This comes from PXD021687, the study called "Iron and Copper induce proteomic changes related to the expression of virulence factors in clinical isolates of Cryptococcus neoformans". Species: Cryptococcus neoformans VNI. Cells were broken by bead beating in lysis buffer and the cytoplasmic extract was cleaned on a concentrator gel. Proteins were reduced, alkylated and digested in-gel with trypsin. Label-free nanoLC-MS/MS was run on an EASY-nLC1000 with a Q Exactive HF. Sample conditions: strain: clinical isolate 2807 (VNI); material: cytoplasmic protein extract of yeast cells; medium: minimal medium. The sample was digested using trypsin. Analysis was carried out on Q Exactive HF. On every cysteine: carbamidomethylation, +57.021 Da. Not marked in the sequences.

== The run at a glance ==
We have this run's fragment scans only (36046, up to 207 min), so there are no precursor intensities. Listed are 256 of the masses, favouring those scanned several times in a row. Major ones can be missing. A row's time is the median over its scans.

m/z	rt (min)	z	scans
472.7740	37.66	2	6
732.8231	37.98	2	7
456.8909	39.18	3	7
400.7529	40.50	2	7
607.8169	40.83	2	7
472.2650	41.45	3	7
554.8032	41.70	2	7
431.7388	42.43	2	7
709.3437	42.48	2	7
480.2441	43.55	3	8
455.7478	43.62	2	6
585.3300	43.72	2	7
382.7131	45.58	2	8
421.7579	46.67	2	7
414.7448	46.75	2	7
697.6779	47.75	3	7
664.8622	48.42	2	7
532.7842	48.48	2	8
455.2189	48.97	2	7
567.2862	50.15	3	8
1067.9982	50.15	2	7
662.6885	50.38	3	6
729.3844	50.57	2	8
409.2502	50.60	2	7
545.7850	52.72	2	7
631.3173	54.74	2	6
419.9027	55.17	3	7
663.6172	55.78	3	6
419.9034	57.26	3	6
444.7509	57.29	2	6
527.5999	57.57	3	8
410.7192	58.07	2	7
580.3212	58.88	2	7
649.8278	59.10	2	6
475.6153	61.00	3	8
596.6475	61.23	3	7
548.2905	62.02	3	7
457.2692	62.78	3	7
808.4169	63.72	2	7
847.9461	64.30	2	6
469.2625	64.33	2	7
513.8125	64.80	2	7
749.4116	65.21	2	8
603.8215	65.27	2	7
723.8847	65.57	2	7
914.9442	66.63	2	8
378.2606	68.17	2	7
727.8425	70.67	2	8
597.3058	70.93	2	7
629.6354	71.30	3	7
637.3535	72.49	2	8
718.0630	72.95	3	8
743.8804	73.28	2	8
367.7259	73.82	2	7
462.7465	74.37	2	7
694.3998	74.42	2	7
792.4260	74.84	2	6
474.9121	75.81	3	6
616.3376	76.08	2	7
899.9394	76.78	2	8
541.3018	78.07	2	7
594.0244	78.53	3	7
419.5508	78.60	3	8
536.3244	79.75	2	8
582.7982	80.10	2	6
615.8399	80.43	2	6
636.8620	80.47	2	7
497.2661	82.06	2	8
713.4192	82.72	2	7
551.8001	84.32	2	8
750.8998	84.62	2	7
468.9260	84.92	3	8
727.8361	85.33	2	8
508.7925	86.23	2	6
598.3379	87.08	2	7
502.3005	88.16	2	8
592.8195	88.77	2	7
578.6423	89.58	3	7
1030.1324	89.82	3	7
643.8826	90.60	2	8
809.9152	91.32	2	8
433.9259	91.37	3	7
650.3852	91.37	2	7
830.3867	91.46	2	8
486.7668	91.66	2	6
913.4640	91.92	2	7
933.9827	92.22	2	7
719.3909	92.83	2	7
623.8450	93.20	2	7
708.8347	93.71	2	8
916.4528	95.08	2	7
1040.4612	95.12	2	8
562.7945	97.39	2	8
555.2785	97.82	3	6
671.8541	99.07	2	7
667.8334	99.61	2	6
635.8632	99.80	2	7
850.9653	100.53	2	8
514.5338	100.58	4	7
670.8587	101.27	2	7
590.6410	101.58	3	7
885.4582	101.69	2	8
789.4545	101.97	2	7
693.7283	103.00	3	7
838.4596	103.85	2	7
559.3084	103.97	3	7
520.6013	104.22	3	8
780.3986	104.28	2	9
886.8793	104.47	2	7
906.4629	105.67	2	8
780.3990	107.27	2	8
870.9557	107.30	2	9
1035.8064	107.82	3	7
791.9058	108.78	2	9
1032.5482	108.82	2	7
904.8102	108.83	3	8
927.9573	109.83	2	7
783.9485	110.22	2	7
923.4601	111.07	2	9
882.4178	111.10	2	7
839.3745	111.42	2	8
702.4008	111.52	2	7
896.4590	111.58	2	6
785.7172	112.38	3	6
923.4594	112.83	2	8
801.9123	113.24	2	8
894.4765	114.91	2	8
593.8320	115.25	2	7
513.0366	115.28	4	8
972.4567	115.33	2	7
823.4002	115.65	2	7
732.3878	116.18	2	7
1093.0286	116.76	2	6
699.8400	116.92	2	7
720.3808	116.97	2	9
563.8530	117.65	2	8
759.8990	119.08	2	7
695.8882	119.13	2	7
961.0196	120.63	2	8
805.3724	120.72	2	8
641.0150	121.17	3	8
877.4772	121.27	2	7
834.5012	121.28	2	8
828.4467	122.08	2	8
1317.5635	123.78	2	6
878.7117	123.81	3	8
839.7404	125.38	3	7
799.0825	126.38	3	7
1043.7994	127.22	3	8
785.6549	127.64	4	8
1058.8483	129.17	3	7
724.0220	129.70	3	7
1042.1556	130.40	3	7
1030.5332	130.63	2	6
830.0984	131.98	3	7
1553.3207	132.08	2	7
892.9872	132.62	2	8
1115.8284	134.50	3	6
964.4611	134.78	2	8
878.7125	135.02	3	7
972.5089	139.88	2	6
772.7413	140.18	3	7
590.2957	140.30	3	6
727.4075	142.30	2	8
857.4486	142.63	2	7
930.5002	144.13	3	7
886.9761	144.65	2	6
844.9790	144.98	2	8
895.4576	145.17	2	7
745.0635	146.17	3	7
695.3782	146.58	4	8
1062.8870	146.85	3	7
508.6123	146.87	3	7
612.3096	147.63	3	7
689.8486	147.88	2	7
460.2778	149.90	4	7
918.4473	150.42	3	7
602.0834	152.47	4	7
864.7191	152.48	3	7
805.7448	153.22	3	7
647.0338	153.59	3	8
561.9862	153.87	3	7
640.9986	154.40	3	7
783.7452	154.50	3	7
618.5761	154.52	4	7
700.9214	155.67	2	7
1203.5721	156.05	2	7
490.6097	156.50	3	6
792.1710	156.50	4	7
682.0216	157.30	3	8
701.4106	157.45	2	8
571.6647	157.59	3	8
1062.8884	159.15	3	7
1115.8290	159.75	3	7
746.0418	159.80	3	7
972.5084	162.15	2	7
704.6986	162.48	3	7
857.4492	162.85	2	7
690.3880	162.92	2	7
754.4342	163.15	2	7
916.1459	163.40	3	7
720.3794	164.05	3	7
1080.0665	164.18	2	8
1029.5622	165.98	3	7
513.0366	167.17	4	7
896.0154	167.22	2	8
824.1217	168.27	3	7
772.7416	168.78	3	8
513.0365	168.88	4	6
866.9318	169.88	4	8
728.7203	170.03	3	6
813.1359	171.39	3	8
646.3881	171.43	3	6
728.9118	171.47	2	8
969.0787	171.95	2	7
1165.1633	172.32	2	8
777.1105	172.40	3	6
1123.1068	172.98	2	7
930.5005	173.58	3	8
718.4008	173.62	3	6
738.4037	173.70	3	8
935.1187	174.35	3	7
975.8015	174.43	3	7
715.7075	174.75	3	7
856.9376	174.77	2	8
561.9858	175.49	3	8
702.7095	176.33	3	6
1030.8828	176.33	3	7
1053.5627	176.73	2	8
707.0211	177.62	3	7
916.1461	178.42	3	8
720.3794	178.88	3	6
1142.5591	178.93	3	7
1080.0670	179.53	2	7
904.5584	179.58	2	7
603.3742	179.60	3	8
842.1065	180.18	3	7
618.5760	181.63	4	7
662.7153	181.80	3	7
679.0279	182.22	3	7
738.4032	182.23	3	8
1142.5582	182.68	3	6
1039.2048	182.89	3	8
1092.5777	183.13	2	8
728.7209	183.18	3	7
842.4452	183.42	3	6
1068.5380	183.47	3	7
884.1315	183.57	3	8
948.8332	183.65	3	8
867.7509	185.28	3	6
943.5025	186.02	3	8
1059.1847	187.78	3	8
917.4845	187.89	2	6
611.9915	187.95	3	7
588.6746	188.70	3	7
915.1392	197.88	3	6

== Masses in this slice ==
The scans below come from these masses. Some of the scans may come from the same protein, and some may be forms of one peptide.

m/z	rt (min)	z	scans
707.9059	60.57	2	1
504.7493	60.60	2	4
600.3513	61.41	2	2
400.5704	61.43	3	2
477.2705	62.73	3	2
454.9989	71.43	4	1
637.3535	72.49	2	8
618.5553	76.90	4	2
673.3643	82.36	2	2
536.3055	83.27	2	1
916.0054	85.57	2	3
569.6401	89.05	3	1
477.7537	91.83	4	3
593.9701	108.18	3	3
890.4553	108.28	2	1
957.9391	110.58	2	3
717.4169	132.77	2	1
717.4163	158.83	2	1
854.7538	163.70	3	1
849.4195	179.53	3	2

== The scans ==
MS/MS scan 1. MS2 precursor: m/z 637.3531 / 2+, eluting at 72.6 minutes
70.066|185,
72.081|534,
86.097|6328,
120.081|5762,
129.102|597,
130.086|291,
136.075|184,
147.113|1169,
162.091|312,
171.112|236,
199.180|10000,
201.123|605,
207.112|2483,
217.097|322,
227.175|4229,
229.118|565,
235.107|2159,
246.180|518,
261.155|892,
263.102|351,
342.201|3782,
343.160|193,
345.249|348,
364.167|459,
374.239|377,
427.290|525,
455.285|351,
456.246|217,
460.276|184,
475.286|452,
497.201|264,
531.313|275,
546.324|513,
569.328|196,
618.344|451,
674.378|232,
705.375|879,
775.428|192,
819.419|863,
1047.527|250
Likeliest peptide: LIDLNSSADVVK [0.99]
Protein: Small subunit ribosomal protein S20 (CNAG_01628, J9VU89)
Fragment annotation:
y1 +K 147.113
y2 +V 246.180
y3 +V 345.249
y4 +D 460.276
y5 +A 531.313
y6 +S 618.344
y7 +S 705.375
y8 +N 819.419
y10 +DL 1047.527
b2 +LI 227.175
b3 +D 342.201
b4 +L 455.285
b5 +N 569.328
y1-H2O 129.102
y1-NH3 130.086
a2 199.180
a4 427.290
ID-CO internal 201.123
ID internal 229.118
DLN internal 343.160
IDLN internal 456.246
imm(V) 72.081
imm(L/I) 86.097

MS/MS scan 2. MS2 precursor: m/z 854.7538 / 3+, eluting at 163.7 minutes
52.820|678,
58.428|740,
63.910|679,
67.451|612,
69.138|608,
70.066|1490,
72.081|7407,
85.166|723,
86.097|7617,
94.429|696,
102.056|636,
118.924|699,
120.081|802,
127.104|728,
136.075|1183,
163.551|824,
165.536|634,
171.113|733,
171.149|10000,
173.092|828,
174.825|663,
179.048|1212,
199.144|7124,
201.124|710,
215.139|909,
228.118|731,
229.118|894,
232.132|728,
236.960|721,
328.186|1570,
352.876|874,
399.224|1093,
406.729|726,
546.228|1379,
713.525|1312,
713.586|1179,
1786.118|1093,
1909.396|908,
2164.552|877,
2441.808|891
Likeliest peptide: VVEANGEDLDSLYSAIVEIM[+15.9949]NHK [0.60]
Protein: a variant or close relative of Transketolase (CNAG_03040, J9VM30), if the peptide is right
Fragment annotation:
b2 +VV 199.144
b3 +E 328.186
b4 +A 399.224
a2 171.149
SL internal 201.124
VE internal 229.118
imm(V) 72.081
imm(L/I) 86.097
imm(E) 102.056
imm(Y) 136.075

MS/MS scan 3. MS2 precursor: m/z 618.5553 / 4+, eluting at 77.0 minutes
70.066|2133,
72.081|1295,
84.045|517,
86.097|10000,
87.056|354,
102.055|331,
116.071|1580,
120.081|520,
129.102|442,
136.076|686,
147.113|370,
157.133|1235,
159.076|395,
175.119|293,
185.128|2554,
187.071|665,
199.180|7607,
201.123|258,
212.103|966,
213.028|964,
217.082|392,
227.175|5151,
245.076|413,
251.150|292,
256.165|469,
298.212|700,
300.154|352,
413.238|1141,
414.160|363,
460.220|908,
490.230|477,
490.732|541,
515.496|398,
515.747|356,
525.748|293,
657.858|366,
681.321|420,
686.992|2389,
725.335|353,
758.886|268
Likeliest peptide: LLADPNSDESDFTRPGHMVTLR [0.90]
Protein: 3,4-dihydroxy-2-butanone 4-phosphate synthase (CNAG_02506, J9VPH4)
Fragment annotation:
y1 +R 175.119
y11++ 657.858
y13++ +SD 758.886
y18+++ 686.992
y19+++ +D 725.335
b2 +LL 227.175
b3 +A 298.212
b4 +D 413.238
a2 199.180
LA-CO internal 157.133
AD-CO internal 159.076
LA internal 185.128
AD internal 187.071
VT internal 201.123
PN internal 212.103
ES internal 217.082
DE internal 245.076
LAD internal 300.154
DPNS internal 414.160
imm(P) 70.066
imm(V) 72.081
imm(E-H2O) 84.045
imm(L/I) 86.097
imm(N) 87.056
imm(E) 102.055
imm(F) 120.081

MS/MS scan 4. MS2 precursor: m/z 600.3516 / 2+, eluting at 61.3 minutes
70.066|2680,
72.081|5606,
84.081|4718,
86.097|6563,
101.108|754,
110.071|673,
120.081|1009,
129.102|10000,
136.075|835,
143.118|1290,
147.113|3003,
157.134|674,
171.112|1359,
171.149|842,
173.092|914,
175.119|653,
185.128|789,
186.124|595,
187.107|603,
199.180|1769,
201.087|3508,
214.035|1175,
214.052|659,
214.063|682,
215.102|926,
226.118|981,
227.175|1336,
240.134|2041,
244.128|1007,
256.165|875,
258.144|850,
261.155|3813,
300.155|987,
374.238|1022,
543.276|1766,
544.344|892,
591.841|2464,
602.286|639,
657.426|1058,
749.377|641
Likeliest peptide: KEGLDIGLINK [0.99]
Protein: a variant or close relative of Transketolase (CNAG_03040, J9VM30)
Fragment annotation:
y1 +K 147.113
y2 +N 261.155
y3 +I 374.238
y5 +GL 544.344
y6 +I 657.426
b2 +KE 258.144
b5 +GLD 543.276
y1-H2O 129.102
y2-NH3 244.128
b2-H2O 240.134
a1 101.108
prec-NH3++ 591.841
EGL internal 300.155
imm(K-NH3) 84.081
imm(L/I) 86.097

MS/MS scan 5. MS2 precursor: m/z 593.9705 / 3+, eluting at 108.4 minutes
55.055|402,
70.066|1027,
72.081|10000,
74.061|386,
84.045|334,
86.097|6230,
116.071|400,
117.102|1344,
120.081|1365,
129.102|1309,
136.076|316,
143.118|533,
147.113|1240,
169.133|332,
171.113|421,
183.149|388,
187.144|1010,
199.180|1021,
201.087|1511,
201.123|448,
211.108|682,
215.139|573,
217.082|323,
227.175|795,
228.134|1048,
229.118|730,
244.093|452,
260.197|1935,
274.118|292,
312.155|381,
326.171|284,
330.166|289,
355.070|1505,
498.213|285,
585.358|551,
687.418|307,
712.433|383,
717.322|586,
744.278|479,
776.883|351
Likeliest peptide: VQDWDFEKFPIDLK [0.90]
Protein: a variant or close relative of Transketolase (CNAG_03040, J9VM30)
Fragment annotation:
y1 +K 147.113
y1++ 74.061
y2 +L 260.197
y5 +PID 585.358
y12++ 776.883
b2 +VQ 228.134
y1-H2O 129.102
b2-NH3 211.108
ID-CO internal 201.123
ID internal 229.118
QD internal 244.093
PID internal 326.171
imm(P) 70.066
imm(V) 72.081
imm(E-H2O) 84.045
imm(L/I) 86.097
imm(F) 120.081

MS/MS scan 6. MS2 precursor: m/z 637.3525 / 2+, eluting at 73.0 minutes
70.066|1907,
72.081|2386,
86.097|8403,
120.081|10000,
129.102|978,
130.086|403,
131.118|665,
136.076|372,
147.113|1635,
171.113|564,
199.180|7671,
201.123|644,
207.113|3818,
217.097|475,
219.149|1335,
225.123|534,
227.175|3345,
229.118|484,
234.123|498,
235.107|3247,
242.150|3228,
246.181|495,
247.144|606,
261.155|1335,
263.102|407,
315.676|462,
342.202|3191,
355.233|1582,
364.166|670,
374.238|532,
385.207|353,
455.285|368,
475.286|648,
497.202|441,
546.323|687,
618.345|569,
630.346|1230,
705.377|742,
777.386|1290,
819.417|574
The same precursor as scan 1 and at about the same time. Shared peaks include scan 1's b2, b3, b4, y1, y2, y6, y7 and y8.
Likeliest peptide: LIDLNSSADVVK [0.99]
Protein: Small subunit ribosomal protein S20 (CNAG_01628, J9VU89)
Fragment annotation:
y1 +K 147.113
y2 +V 246.181
y6 618.345
y7 +S 705.377
y8 +N 819.417
b2 +LI 227.175
b3 +D 342.202
b4 +L 455.285
y1-H2O 129.102
y1-NH3 130.086
a2 199.180
ID-CO internal 201.123
ID internal 229.118
ADVV internal 385.207
imm(V) 72.081
imm(L/I) 86.097

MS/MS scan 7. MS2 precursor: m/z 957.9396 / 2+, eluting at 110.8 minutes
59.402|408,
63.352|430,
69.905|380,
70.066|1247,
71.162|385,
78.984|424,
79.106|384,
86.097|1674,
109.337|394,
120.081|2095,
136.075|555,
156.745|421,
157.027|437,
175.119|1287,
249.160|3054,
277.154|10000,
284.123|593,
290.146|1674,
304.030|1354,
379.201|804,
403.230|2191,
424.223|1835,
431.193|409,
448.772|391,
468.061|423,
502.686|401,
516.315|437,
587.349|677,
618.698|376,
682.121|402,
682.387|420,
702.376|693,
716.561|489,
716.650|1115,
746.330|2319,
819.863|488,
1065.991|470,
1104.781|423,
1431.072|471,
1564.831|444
Likeliest peptide: LYFPADCSQMDAIIDR [0.99]
Protein: a variant or close relative of Transketolase (CNAG_03040, J9VM30)
Fragment annotation:
y1 +R 175.119
y2 +D 290.146
y3 +I 403.230
y4 +I 516.315
y5 +A 587.349
y6 +D 702.376
y13++ 746.330
y14++ +F 819.863
b2 +LY 277.154
b3 +F 424.223
a2 249.160
PAD internal 284.123
FPAD internal 431.193
imm(P) 70.066
imm(L/I) 86.097
imm(F) 120.081
imm(Y) 136.075

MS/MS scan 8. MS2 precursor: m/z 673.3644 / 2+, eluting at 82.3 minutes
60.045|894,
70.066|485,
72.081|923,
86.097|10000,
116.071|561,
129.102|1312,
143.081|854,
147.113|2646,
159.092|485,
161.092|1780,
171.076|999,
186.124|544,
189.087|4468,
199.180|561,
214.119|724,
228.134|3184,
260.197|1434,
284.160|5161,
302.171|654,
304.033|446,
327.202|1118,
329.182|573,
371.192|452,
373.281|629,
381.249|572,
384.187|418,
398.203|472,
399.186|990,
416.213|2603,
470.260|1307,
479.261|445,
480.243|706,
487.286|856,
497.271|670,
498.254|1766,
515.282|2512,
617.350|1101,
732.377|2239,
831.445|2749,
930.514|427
Likeliest peptide: STLNVVDEDIIK [0.99]
Protein: a variant or close relative of Transketolase (CNAG_03040, J9VM30)
Fragment annotation:
y1 +K 147.113
y2 +I 260.197
y3 +I 373.281
y5 +ED 617.350
y6 +D 732.377
y7 +V 831.445
y8 +V 930.514
b2 +ST 189.087
b3 +L 302.171
b4 +N 416.213
b5 +V 515.282
y1-H2O 129.102
b2-H2O 171.076
b3-H2O 284.160
b4-H2O 398.203
b4-NH3 399.186
b5-H2O 497.271
b5-NH3 498.254
a1 60.045
a2 161.092
a5 487.286
NV-CO internal 186.124
NV internal 214.119
LN internal 228.134
LNV internal 327.202
TLN internal 329.182
imm(V) 72.081
imm(L/I) 86.097

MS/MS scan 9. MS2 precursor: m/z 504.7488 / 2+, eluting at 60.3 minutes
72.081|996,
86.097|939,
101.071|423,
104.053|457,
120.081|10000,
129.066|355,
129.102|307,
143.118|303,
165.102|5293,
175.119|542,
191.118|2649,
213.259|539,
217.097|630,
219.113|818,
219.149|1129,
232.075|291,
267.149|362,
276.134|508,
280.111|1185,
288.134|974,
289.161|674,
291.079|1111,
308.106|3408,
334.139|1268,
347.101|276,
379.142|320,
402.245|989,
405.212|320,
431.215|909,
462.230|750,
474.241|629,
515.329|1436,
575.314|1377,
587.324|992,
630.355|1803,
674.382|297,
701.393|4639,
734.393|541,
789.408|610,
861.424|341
Likeliest peptide: FCADLINR [0.99]
Protein: Small subunit ribosomal protein S20 (CNAG_01628, J9VU89)
Fragment annotation:
y1 +R 175.119
y2 +N 289.161
y3 +I 402.245
y4 +L 515.329
y5 +D 630.355
y6 +A 701.393
y7 +C 861.424
y7++ 431.215
b2 +FC 308.106
b3 +A 379.142
a2 280.111
CA internal 232.075
CAD internal 347.101
imm(L/I) 86.097
imm(F) 120.081

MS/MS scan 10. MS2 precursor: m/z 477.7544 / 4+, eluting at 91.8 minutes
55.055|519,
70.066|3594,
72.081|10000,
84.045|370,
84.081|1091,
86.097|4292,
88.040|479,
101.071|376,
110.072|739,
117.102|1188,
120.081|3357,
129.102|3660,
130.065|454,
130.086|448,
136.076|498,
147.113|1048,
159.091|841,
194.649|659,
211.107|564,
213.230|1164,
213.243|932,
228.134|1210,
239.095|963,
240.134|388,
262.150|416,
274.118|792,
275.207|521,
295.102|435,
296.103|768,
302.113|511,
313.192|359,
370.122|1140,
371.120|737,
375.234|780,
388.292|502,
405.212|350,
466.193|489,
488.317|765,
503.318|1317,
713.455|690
Relative to scan 5, the neutral mass is about 128.10 Da heavier. Shared peaks include scan 5's b2 and y1. Shifted by that mass: scan 5's y2 to 388.292 (y3 here), y5 to 713.455 (y6 here).
Likeliest peptide: VQDWDFEKFPIDLKK [0.90]
Protein: a variant or close relative of Transketolase (CNAG_03040, J9VM30)
Fragment annotation:
y1 +K 147.113
y2 +K 275.207
y3 +L 388.292
y3++ 194.649
y4 +D 503.318
y6 +PI 713.455
b2 +VQ 228.134
y1-H2O 129.102
y1-NH3 130.086
b2-NH3 211.107
DW-CO internal 274.118
DW internal 302.113
FEK internal 405.212
imm(P) 70.066
imm(V) 72.081
imm(E-H2O) 84.045
imm(K-NH3) 84.081
imm(L/I) 86.097
imm(D) 88.040
imm(Q) 101.071
imm(F) 120.081
imm(W) 159.091

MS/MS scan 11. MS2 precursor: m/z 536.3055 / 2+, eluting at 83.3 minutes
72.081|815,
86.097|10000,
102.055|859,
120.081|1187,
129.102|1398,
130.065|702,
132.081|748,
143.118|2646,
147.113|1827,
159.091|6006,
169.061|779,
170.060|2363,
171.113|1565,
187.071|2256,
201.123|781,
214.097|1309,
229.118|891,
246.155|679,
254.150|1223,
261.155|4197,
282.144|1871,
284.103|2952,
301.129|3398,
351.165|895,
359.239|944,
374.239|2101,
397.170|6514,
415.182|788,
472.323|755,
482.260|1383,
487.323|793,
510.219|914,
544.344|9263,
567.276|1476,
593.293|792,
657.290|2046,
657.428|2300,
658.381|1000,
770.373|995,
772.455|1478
Relative to scan 4, the neutral mass is about 128.09 Da lighter. Shared peaks include scan 4's y1, y2, y3, y5 and y6. Moved by the same mass: that scan's b5 to 415.182 (b4 here).
Likeliest peptide: EGLDIGLINK [0.99]
Protein: a variant or close relative of Transketolase (CNAG_03040, J9VM30)
Fragment annotation:
y1 +K 147.113
y2 +N 261.155
y3 +I 374.239
y4 +L 487.323
y5 +G 544.344
y6 +I 657.428
y7 +D 772.455
b2 +EG 187.071
b4 +LD 415.182
y1-H2O 129.102
b2-H2O 169.061
b3-H2O 282.144
b4-H2O 397.170
b6-H2O 567.276
a1 102.055
GL-CO internal 143.118
GL internal 171.113
LD-CO internal 201.123
LD internal 229.118
imm(L/I) 86.097

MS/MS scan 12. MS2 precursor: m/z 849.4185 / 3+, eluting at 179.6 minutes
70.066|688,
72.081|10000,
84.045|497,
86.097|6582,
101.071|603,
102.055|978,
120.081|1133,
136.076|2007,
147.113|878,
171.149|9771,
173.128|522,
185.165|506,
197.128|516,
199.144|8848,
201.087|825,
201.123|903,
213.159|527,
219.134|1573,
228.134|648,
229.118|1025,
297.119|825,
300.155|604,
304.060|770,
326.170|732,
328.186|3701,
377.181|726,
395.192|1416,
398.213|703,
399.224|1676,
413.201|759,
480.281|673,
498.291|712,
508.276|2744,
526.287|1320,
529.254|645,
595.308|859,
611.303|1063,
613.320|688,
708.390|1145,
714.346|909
Likeliest peptide: VVEANGEDLDSLYSAIVEIMNHK [0.90]
Protein: a variant or close relative of Transketolase (CNAG_03040, J9VM30)
Fragment annotation:
y1 +K 147.113
y3 +NH 398.213
y4 +M 529.254
b2 +VV 199.144
b3 +E 328.186
b4 +A 399.224
a2 171.149
SL-CO internal 173.128
IV-CO internal 185.165
EA internal 201.087
SL internal 201.123
IV internal 213.159
VE internal 229.118
VEA internal 300.155
imm(V) 72.081
imm(E-H2O) 84.045
imm(L/I) 86.097
imm(E) 102.055
imm(Y) 136.076

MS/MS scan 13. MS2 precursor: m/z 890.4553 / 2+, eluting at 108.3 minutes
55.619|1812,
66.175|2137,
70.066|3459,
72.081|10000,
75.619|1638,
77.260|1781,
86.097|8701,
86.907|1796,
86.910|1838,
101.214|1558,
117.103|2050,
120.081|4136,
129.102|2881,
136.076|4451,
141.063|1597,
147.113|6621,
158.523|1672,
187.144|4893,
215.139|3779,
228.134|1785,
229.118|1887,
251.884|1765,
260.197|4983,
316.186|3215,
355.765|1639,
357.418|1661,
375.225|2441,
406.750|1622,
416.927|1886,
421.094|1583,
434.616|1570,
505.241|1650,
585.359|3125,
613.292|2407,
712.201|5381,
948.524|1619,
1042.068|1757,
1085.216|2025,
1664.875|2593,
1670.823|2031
Same neutral mass as scan 5, in a different charge state and at about the same time. The peaks in common include that scan's b2, y1, y2 and y5.
Likeliest peptide: VQDWDFEKFPIDLK [0.90]
Protein: a variant or close relative of Transketolase (CNAG_03040, J9VM30)
Fragment annotation:
y1 +K 147.113
y2 +L 260.197
y3 +D 375.225
y5 +PI 585.359
b2 +VQ 228.134
y1-H2O 129.102
imm(P) 70.066
imm(V) 72.081
imm(L/I) 86.097
imm(F) 120.081

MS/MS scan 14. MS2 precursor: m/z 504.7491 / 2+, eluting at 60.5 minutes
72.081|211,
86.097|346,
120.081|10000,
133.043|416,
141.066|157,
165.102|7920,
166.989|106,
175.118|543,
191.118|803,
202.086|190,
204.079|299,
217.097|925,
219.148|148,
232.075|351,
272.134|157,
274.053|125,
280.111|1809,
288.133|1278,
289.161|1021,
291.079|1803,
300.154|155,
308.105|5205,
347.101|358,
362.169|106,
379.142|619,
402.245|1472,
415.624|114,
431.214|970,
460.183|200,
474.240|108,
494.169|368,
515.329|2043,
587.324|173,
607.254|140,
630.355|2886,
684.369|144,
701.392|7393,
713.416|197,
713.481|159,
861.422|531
Same precursor as scan 9 and at about the same time. Recurring here: scan 9's y1, y2, y3, y4, y5, y6, y7 and y7++.
Likeliest peptide: FCADLINR [0.99]
Protein: Small subunit ribosomal protein S20 (CNAG_01628, J9VU89)
Fragment annotation:
y1 +R 175.118
y2 +N 289.161
y3 +I 402.245
y4 +L 515.329
y5 +D 630.355
y6 +A 701.392
y7 +C 861.422
y7++ 431.214
b2 +FC 308.105
b3 +A 379.142
b4 +D 494.169
b5 +L 607.254
y2-NH3 272.134
y6-NH3 684.369
a2 280.111
CA-CO internal 204.079
CA internal 232.075
ADL internal 300.154
CAD internal 347.101
CADL internal 460.183
imm(L/I) 86.097
imm(F) 120.081
imm(C(cam)) 133.043

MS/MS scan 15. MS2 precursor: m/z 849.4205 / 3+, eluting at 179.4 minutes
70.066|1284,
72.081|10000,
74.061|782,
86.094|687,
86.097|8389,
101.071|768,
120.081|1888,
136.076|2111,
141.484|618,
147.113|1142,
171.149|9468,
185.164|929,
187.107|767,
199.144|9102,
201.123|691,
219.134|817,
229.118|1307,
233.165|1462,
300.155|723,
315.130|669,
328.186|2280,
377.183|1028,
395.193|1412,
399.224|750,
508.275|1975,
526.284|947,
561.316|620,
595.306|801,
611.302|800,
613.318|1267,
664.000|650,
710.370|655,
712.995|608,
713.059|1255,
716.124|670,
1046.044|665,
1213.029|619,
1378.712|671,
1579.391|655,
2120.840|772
Same precursor as scan 12 and at about the same time. The peaks in common include that scan's b2, b3, b4 and y1.
Likeliest peptide: VVEANGEDLDSLYSAIVEIMNHK [0.60]
Protein: a variant or close relative of Transketolase (CNAG_03040, J9VM30), if the peptide is right
Fragment annotation:
y1 +K 147.113
y1++ 74.061
b2 +VV 199.144
b3 +E 328.186
b4 +A 399.224
a2 171.149
SL internal 201.123
VE internal 229.118
VEA internal 300.155
EAN internal 315.130
imm(V) 72.081
imm(L/I) 86.097
imm(Y) 136.076

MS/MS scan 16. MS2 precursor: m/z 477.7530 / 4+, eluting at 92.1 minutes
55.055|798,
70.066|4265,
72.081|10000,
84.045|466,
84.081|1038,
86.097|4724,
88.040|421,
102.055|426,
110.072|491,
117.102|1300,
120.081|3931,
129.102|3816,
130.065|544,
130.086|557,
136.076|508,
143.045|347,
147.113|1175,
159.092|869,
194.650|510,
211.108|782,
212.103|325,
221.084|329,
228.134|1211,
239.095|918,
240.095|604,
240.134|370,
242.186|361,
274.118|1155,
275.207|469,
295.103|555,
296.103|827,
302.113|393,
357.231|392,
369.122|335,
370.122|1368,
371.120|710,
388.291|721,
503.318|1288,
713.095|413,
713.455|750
The same precursor as scan 10 and at about the same time. The peaks in common include scan 10's b2, y1, y2, y3, y3++, y4 and y6.
Likeliest peptide: VQDWDFEKFPIDLKK [0.90]
Protein: a variant or close relative of Transketolase (CNAG_03040, J9VM30)
Fragment annotation:
y1 +K 147.113
y2 +K 275.207
y3 +L 388.291
y3++ 194.650
y4 +D 503.318
y6 +PI 713.455
y6++ 357.231
b2 +VQ 228.134
y1-H2O 129.102
y1-NH3 130.086
b2-NH3 211.108
LK internal 242.186
DW-CO internal 274.118
DW internal 302.113
imm(P) 70.066
imm(V) 72.081
imm(E-H2O) 84.045
imm(K-NH3) 84.081
imm(L/I) 86.097
imm(D) 88.040
imm(E) 102.055
imm(F) 120.081
imm(W) 159.092

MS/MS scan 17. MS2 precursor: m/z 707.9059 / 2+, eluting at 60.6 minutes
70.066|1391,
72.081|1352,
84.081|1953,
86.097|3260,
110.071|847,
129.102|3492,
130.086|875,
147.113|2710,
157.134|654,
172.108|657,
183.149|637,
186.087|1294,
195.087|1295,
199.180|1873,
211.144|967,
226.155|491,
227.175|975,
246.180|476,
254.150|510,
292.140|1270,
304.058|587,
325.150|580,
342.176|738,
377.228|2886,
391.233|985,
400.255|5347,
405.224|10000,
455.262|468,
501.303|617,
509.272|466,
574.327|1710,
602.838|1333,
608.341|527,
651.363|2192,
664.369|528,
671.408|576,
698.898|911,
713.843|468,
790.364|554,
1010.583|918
Likeliest peptide: LPGHPELGLTPGVK [0.99]
Protein: a variant or close relative of Transketolase (CNAG_03040, J9VM30)
Fragment annotation:
y1 +K 147.113
y2 +V 246.180
y4 +PG 400.255
y5 +T 501.303
y7 +GL 671.408
y10 +PEL 1010.583
y11++ +H 574.327
y12++ +G 602.838
y13++ +P 651.363
b2 +LP 211.144
b4 +GH 405.224
y1-H2O 129.102
y1-NH3 130.086
a2 183.149
a4 377.228
prec-H2O++ 698.898
GH internal 195.087
PGV internal 254.150
PGH internal 292.140
imm(P) 70.066
imm(V) 72.081
imm(K-NH3) 84.081
imm(L/I) 86.097
imm(H) 110.071

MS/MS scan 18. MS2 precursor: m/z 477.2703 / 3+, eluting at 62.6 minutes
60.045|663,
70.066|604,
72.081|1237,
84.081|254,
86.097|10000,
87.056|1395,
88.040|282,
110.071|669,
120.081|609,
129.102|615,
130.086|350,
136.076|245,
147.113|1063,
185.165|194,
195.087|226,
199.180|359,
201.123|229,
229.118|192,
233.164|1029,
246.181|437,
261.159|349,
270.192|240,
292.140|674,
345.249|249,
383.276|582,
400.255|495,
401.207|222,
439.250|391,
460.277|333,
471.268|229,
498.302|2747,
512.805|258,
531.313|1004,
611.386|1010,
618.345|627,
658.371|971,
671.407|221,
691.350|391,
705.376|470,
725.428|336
Relative to scan 1, this peptide measures about 156.10 Da heavier. Recurring here: that scan's y1, y2, y3, y4, y5, y6 and y7. Shifted by that mass: scan 1's b2 to 383.276 (b3 here), b3 to 498.302 (b4 here), b4 to 611.386 (b5 here), b5 to 725.428 (b6 here).
Likeliest peptide: RLIDLNSSADVVK [0.99]
Protein: Small subunit ribosomal protein S20 (CNAG_01628, J9VU89)
Fragment annotation:
y1 +K 147.113
y2 +V 246.181
y3 +V 345.249
y4 +D 460.277
y5 +A 531.313
y6 +S 618.345
y7 +S 705.376
b2 +RL 270.192
b3 +I 383.276
b4 +D 498.302
b5 +L 611.386
b6 +N 725.428
y1-H2O 129.102
y1-NH3 130.086
y8-H2O++ 401.207
prec-H2O+++ 471.268
ID-CO internal 201.123
ID internal 229.118
imm(S) 60.045
imm(V) 72.081
imm(K-NH3) 84.081
imm(L/I) 86.097
imm(N) 87.056
imm(D) 88.040

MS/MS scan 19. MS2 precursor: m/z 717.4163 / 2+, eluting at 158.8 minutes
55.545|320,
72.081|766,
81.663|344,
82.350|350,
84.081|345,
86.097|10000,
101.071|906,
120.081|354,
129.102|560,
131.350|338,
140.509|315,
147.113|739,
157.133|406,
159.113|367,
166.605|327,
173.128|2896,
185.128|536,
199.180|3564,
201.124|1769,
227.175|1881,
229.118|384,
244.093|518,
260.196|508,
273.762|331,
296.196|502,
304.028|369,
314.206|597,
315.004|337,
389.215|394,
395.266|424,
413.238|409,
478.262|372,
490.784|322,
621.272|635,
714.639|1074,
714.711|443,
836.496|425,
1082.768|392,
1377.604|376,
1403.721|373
Likeliest peptide: IISVEGLAEYVLK [0.90]
Protein: 3,4-dihydroxy-2-butanone 4-phosphate synthase (CNAG_02506, J9VPH4)
Fragment annotation:
y1 +K 147.113
y2 +L 260.196
b2 +II 227.175
b3 +S 314.206
y1-H2O 129.102
b3-H2O 296.196
b4-H2O 395.266
a2 199.180
LA-CO internal 157.133
IS-CO internal 173.128
LA internal 185.128
IS internal 201.124
VE internal 229.118
imm(V) 72.081
imm(K-NH3) 84.081
imm(L/I) 86.097

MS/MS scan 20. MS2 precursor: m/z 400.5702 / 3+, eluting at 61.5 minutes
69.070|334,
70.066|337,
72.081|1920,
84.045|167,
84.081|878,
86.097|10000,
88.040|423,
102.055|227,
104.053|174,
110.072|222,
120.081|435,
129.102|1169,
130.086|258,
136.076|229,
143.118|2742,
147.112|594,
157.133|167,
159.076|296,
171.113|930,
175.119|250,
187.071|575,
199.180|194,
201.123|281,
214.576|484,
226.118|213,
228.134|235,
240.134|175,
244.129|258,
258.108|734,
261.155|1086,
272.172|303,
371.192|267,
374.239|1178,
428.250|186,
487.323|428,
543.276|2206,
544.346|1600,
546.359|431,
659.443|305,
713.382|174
Same neutral mass as scan 4, at another charge and at about the same time. The peaks in common include that scan's b5, y1, y2, y3 and y5.
Likeliest peptide: KEGLDIGLINK [0.99]
Protein: a variant or close relative of Transketolase (CNAG_03040, J9VM30)
Fragment annotation:
y1 +K 147.112
y2 +N 261.155
y3 +I 374.239
y4 +L 487.323
y5 +G 544.346
b4 428.250
b5 +D 543.276
b7 +IG 713.382
y1-H2O 129.102
y1-NH3 130.086
y2-NH3 244.129
b2-H2O 240.134
GL-CO internal 143.118
EG-CO internal 159.076
GL internal 171.113
EG internal 187.071
IN internal 228.134
imm(E-H2O) 84.045
imm(K-NH3) 84.081
imm(L/I) 86.097
imm(D) 88.040
imm(E) 102.055

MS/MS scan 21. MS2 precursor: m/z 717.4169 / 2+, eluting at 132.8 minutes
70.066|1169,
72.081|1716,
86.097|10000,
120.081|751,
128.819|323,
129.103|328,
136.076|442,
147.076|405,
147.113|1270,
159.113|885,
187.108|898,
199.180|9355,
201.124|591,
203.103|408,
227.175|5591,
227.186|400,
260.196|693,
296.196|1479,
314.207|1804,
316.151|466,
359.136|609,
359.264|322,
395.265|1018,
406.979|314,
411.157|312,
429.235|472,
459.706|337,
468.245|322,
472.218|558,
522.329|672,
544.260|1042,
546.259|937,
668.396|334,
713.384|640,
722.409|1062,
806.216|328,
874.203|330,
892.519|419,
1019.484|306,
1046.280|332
Same precursor as scan 19, but 26 min earlier. Recurring here: scan 19's b2, b3, y1 and y2.
Likeliest peptide: IISVEGLAEYVLK [0.99]
Protein: 3,4-dihydroxy-2-butanone 4-phosphate synthase (CNAG_02506, J9VPH4)
Fragment annotation:
y1 +K 147.113
y2 +L 260.196
y3 +V 359.264
y4 +Y 522.329
y6 +AE 722.409
y8 +GL 892.519
b2 +II 227.175
b3 +S 314.207
y1-H2O 129.103
b3-H2O 296.196
b4-H2O 395.265
a2 199.180
SV-CO internal 159.113
SV internal 187.108
IS internal 201.124
SVE internal 316.151
ISVE internal 429.235
imm(V) 72.081
imm(L/I) 86.097
imm(Y) 136.076

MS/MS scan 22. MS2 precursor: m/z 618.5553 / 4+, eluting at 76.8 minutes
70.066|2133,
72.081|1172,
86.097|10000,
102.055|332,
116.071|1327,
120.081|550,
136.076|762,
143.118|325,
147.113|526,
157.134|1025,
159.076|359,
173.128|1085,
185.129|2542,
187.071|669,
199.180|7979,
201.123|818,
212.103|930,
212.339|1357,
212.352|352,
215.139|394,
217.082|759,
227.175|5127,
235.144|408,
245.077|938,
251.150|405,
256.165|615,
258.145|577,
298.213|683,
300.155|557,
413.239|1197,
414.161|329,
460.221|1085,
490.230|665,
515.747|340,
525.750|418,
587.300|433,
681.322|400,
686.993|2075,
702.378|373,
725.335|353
The same precursor as scan 3 and at about the same time. Recurring here: scan 3's b2, b3, b4, y18+++ and y19+++.
Likeliest peptide: LLADPNSDESDFTRPGHMVTLR [0.60]
Protein: 3,4-dihydroxy-2-butanone 4-phosphate synthase (CNAG_02506, J9VPH4), if the peptide is right
Fragment annotation:
y18+++ 686.993
y19+++ +D 725.335
b2 +LL 227.175
b3 +A 298.213
b4 +D 413.239
a2 199.180
LA-CO internal 157.134
AD-CO internal 159.076
VT-CO internal 173.128
LA internal 185.129
AD internal 187.071
VT internal 201.123
PN internal 212.103
TL internal 215.139
ES internal 217.082
DE internal 245.077
LAD internal 300.155
DPNS internal 414.161
imm(P) 70.066
imm(V) 72.081
imm(L/I) 86.097
imm(E) 102.055
imm(F) 120.081

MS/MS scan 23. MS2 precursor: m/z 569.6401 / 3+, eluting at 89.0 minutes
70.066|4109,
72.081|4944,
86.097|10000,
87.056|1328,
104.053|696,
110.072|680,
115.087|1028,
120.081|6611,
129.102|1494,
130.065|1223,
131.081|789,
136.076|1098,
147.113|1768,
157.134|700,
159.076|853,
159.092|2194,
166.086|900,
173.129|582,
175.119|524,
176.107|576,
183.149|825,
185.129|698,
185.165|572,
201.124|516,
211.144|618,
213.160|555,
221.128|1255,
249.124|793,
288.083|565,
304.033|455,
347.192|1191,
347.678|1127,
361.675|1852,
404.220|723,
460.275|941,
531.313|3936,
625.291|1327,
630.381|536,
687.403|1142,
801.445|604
Likeliest peptide: LGHMWPLANGVALAEK [0.99]
Protein: a variant or close relative of Transketolase (CNAG_03040, J9VM30)
Fragment annotation:
y1 +K 147.113
y3 +AE 347.192
y4 +L 460.275
y5 +A 531.313
y6 +V 630.381
y7 +G 687.403
y8 +N 801.445
b5 625.291
b6++ +P 361.675
y1-H2O 129.102
LA-CO internal 157.134
PL-CO internal 183.149
LA internal 185.129
PL internal 211.144
imm(P) 70.066
imm(V) 72.081
imm(L/I) 86.097
imm(N) 87.056
imm(M) 104.053
imm(H) 110.072
imm(W) 159.092

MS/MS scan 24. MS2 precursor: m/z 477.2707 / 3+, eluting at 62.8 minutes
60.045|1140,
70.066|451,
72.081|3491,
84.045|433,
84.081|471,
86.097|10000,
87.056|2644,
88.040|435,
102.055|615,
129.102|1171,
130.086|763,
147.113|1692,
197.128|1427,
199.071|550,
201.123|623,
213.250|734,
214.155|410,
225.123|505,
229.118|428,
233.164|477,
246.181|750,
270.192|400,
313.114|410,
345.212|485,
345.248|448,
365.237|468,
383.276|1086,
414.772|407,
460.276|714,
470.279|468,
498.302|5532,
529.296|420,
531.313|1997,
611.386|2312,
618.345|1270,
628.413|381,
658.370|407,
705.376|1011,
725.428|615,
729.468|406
The same precursor as scan 18 and at about the same time. The peaks in common include that scan's b6, y1, y2, y3, y4, y5, y6 and y7.
Likeliest peptide: RLIDLNSSADVVK [0.99]
Protein: Small subunit ribosomal protein S20 (CNAG_01628, J9VU89)
Fragment annotation:
y1 +K 147.113
y2 +V 246.181
y3 +V 345.248
y4 +D 460.276
y5 +A 531.313
y6 +S 618.345
y7 +S 705.376
b2 +RL 270.192
b3 +I 383.276
b4 +D 498.302
b5 +L 611.386
b6 +N 725.428
y1-H2O 129.102
y1-NH3 130.086
ID-CO internal 201.123
ID internal 229.118
imm(S) 60.045
imm(V) 72.081
imm(K-NH3) 84.081
imm(L/I) 86.097
imm(N) 87.056
imm(D) 88.040

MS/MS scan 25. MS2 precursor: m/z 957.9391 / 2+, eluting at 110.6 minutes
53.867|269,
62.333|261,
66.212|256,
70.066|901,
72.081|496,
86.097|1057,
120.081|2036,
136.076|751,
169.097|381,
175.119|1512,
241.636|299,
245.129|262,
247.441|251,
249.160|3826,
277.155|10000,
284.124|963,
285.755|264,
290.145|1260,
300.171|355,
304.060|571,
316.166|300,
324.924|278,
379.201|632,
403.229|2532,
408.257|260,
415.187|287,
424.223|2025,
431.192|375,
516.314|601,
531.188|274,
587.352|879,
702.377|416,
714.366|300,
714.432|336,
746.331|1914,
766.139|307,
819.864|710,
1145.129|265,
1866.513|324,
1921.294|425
Same precursor as scan 7 and at about the same time. Shared peaks include that scan's y1, y2, y3, y4, y5, y6, y13++ and y14++.
Likeliest peptide: LYFPADCSQMDAIIDR [0.99]
Protein: a variant or close relative of Transketolase (CNAG_03040, J9VM30)
Fragment annotation:
y1 +R 175.119
y2 +D 290.145
y3 +I 403.229
y4 +I 516.314
y5 +A 587.352
y6 +D 702.377
y13++ 746.331
y14++ +F 819.864
b2 +LY 277.155
b3 +F 424.223
a2 249.160
PA internal 169.097
FP internal 245.129
PAD internal 284.124
FPA internal 316.166
FPAD internal 431.192
PADCS internal 531.188
imm(P) 70.066
imm(L/I) 86.097
imm(F) 120.081
imm(Y) 136.076

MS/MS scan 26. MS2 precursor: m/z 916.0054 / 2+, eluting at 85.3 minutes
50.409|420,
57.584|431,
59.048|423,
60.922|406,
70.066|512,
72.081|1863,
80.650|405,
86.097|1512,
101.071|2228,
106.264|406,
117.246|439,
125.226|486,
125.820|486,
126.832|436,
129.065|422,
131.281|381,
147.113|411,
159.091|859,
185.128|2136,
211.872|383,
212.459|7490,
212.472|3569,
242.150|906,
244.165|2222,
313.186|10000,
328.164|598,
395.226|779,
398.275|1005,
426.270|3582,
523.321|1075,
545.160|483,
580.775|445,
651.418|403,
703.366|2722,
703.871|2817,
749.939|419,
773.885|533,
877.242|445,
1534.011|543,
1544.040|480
Likeliest peptide: ALQLPPSLPPSGVSQDPK [0.90]
Protein: 3,4-dihydroxy-2-butanone 4-phosphate synthase (CNAG_02506, J9VPH4)
Fragment annotation:
y1 +K 147.113
y2 +P 244.165
y14++ 703.366
b2 +AL 185.128
b3 +Q 313.186
b4 +L 426.270
b5 +P 523.321
a4 398.275
LQ internal 242.150
LPPS internal 395.226
imm(P) 70.066
imm(V) 72.081
imm(L/I) 86.097
imm(Q) 101.071
y14++ 13C 703.871

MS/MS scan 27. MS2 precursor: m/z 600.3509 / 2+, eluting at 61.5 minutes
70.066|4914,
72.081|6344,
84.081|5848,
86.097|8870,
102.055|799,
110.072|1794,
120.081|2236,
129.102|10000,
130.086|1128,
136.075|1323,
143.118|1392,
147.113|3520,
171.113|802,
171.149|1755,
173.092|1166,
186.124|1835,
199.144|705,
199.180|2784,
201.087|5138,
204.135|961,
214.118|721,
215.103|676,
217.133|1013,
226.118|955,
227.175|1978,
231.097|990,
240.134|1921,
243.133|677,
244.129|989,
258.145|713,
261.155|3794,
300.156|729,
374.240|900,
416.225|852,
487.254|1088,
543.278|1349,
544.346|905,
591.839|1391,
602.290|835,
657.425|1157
Same precursor as scan 4 and at about the same time. Shared peaks include that scan's b2, b5, y1, y2, y3, y5 and y6.
Likeliest peptide: KEGLDIGLINK [0.99]
Protein: a variant or close relative of Transketolase (CNAG_03040, J9VM30)
Fragment annotation:
y1 +K 147.113
y2 +N 261.155
y3 +I 374.240
y5 +GL 544.346
y6 +I 657.425
b2 +KE 258.145
b5 +GLD 543.278
y1-H2O 129.102
y1-NH3 130.086
y2-NH3 244.129
b2-H2O 240.134
prec-NH3++ 591.839
EGL internal 300.156
imm(K-NH3) 84.081
imm(L/I) 86.097
imm(E) 102.055

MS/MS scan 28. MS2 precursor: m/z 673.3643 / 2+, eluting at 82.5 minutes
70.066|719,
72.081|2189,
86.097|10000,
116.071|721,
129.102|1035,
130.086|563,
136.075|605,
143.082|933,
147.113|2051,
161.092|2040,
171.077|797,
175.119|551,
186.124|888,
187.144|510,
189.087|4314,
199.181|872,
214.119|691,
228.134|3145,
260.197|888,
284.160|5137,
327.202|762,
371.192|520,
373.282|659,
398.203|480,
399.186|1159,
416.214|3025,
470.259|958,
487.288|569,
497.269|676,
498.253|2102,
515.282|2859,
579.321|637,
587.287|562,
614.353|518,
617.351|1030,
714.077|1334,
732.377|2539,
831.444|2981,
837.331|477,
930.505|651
The same precursor as scan 8 and at about the same time. Shared peaks include that scan's b5, y1, y2, y3, y5, y6, y7 and y8.
Likeliest peptide: STLNVVDEDIIK [0.99]
Protein: a variant or close relative of Transketolase (CNAG_03040, J9VM30)
Fragment annotation:
y1 +K 147.113
y2 +I 260.197
y3 +I 373.282
y5 +ED 617.351
y6 +D 732.377
y7 +V 831.444
y8 +V 930.505
y10++ +LN 579.321
b2 +ST 189.087
b4 +LN 416.214
b5 +V 515.282
b6 +V 614.353
y1-H2O 129.102
y1-NH3 130.086
b2-H2O 171.077
b3-H2O 284.160
b4-H2O 398.203
b4-NH3 399.186
b5-H2O 497.269
b5-NH3 498.253
a2 161.092
a5 487.288
NV-CO internal 186.124
NV internal 214.119
LN internal 228.134
LNV internal 327.202
imm(V) 72.081
imm(L/I) 86.097

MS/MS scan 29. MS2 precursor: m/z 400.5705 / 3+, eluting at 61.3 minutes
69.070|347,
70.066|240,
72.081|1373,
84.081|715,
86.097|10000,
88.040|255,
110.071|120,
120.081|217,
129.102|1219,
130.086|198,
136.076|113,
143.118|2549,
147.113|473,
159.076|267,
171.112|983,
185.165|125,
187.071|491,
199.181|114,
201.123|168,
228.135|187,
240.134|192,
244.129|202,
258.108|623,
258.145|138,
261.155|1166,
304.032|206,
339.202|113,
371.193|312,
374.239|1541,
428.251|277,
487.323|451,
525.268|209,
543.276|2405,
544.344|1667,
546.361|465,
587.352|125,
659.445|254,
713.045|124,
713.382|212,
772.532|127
Same precursor as scan 20 and at about the same time. Recurring here: scan 20's b4, b5, b7, y1, y2, y3, y4 and y5.
Likeliest peptide: KEGLDIGLINK [0.99]
Protein: a variant or close relative of Transketolase (CNAG_03040, J9VM30)
Fragment annotation:
y1 +K 147.113
y2 +N 261.155
y3 +I 374.239
y4 +L 487.323
y5 +G 544.344
b2 +KE 258.145
b4 +GL 428.251
b5 +D 543.276
b7 +IG 713.382
y1-H2O 129.102
y1-NH3 130.086
y2-NH3 244.129
b2-H2O 240.134
b5-H2O 525.268
GL-CO internal 143.118
EG-CO internal 159.076
GL internal 171.112
EG internal 187.071
IN internal 228.135
imm(K-NH3) 84.081
imm(L/I) 86.097
imm(D) 88.040

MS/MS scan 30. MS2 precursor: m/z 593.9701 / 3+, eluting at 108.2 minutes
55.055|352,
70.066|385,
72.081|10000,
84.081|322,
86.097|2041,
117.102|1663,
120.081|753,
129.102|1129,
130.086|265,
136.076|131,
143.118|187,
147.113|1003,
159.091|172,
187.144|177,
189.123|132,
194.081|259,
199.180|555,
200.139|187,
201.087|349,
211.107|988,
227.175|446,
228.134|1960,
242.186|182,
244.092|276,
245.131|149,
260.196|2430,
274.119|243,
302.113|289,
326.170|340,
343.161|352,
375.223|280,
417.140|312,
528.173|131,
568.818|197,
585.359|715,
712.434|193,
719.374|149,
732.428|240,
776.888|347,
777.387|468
Same precursor as scan 5 and at about the same time. Shared peaks include scan 5's b2, y1, y2, y5 and y12++.
Likeliest peptide: VQDWDFEKFPIDLK [0.99]
Protein: a variant or close relative of Transketolase (CNAG_03040, J9VM30)
Fragment annotation:
y1 +K 147.113
y2 +L 260.196
y3 +D 375.223
y5 +PI 585.359
y6 +F 732.428
y9++ +FEK 568.818
y11++ +WD 719.374
y12++ +D 776.888
b2 +VQ 228.134
b3 +D 343.161
y1-H2O 129.102
y1-NH3 130.086
y2-H2O 242.186
b2-NH3 211.107
a2 200.139
QD internal 244.092
DW-CO internal 274.119
DW internal 302.113
PID internal 326.170
DWD internal 417.140
imm(P) 70.066
imm(V) 72.081
imm(K-NH3) 84.081
imm(L/I) 86.097
imm(F) 120.081
imm(W) 159.091
y12++ 13C 777.387

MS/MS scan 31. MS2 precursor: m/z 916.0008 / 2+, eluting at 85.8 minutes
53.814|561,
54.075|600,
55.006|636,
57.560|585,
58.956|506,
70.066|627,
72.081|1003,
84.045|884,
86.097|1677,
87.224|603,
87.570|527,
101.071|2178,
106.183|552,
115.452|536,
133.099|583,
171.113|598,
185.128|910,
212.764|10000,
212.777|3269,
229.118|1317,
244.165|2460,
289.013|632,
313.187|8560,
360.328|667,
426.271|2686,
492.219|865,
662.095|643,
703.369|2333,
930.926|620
The same precursor as scan 26. Recurring here: scan 26's b2, b3, b4, y2 and y14++.
Likeliest peptide: ALQLPPSLPPSGVSQDPK [0.60]
Protein: 3,4-dihydroxy-2-butanone 4-phosphate synthase (CNAG_02506, J9VPH4), if the peptide is right
Fragment annotation:
y2 +PK 244.165
y14++ 703.369
b2 +AL 185.128
b3 +Q 313.187
b4 +L 426.271
imm(P) 70.066
imm(V) 72.081
imm(Q-NH3) 84.045
imm(L/I) 86.097
imm(Q) 101.071

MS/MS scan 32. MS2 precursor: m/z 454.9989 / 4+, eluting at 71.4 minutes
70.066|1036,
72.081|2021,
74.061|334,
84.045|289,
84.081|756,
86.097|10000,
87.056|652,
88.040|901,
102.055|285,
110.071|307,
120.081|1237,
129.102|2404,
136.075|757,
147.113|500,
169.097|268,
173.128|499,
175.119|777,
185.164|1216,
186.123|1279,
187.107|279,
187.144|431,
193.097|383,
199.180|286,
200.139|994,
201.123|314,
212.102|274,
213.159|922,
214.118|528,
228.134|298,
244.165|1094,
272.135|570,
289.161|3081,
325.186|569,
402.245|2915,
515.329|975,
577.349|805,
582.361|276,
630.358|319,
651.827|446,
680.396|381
Compared with scan 14, this peptide measures about 808.48 Da heavier. Recurring here: scan 14's y1, y2, y3, y4 and y5.
Likeliest peptide: NVKPLEKFCADLINR [0.90]
Protein: Small subunit ribosomal protein S20 (CNAG_01628, J9VU89)
Fragment annotation:
y1 +R 175.119
y2 +N 289.161
y3 +I 402.245
y4 +L 515.329
y5 +D 630.358
b2 +NV 214.118
b11++ 651.827
y2-NH3 272.135
b3-NH3 325.186
a1 87.056
a2 186.123
IN-CO internal 200.139
IN internal 228.134
imm(P) 70.066
imm(V) 72.081
imm(E-H2O) 84.045
imm(K-NH3) 84.081
imm(L/I) 86.097
imm(D) 88.040
imm(E) 102.055
imm(F) 120.081

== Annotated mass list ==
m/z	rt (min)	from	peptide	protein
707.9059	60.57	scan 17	LPGHPELGLTPGVK	a variant or close relative of Transketolase (J9VM30)
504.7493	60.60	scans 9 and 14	FCADLINR	Small subunit ribosomal protein S20 (J9VU89)
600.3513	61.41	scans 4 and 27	KEGLDIGLINK	a variant or close relative of Transketolase (J9VM30)
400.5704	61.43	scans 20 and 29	KEGLDIGLINK	a variant or close relative of Transketolase (J9VM30)
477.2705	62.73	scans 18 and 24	RLIDLNSSADVVK	Small subunit ribosomal protein S20 (J9VU89)
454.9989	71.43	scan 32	NVKPLEKFCADLINR	Small subunit ribosomal protein S20 (J9VU89)
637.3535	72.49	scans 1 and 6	LIDLNSSADVVK	Small subunit ribosomal protein S20 (J9VU89)
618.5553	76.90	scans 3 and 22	LLADPNSDESDFTRPGHMVTLR	3,4-dihydroxy-2-butanone 4-phosphate synthase (J9VPH4)
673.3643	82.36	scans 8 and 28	STLNVVDEDIIK	a variant or close relative of Transketolase (J9VM30)
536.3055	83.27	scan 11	EGLDIGLINK	a variant or close relative of Transketolase (J9VM30)
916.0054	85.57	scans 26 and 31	ALQLPPSLPPSGVSQDPK	3,4-dihydroxy-2-butanone 4-phosphate synthase (J9VPH4)
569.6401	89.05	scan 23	LGHMWPLANGVALAEK	a variant or close relative of Transketolase (J9VM30)
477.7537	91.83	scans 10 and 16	VQDWDFEKFPIDLKK	a variant or close relative of Transketolase (J9VM30)
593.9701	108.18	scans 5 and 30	VQDWDFEKFPIDLK	a variant or close relative of Transketolase (J9VM30)
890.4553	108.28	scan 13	VQDWDFEKFPIDLK	a variant or close relative of Transketolase (J9VM30)
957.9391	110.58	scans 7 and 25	LYFPADCSQMDAIIDR	a variant or close relative of Transketolase (J9VM30)
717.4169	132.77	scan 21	IISVEGLAEYVLK	3,4-dihydroxy-2-butanone 4-phosphate synthase (J9VPH4)
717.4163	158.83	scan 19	IISVEGLAEYVLK	3,4-dihydroxy-2-butanone 4-phosphate synthase (J9VPH4)
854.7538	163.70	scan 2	VVEANGEDLDSLYSAIVEIM[+15.9949]NHK (uncertain)	a variant or close relative of Transketolase (J9VM30), if the peptide is right
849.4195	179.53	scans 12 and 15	VVEANGEDLDSLYSAIVEIMNHK	a variant or close relative of Transketolase (J9VM30)

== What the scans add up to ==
- Scans 1, 6, 9, 14, 18, 24 and 32: 4 peptides of Small subunit ribosomal protein S20 (CNAG_01628, J9VU89). These scans cover residues 29-43 and 88-100 of its 119 residues.
- Scans 3, 19, 21 and 26: 3 peptides of 3,4-dihydroxy-2-butanone 4-phosphate synthase (CNAG_02506, J9VPH4). These scans cover residues 84-101, 133-154 and 215-227 of its 240 residues. Scans 22 and 31 may belong here too.
- Scans 4, 5, 7, 8, 10, 11, 12, 13, 16, 17, 20, 23, 25, 27, 28, 29 and 30: 9 peptides of Transketolase (CNAG_03040, J9VM30) or of its close relatives. Scans 2 and 15 may belong here too.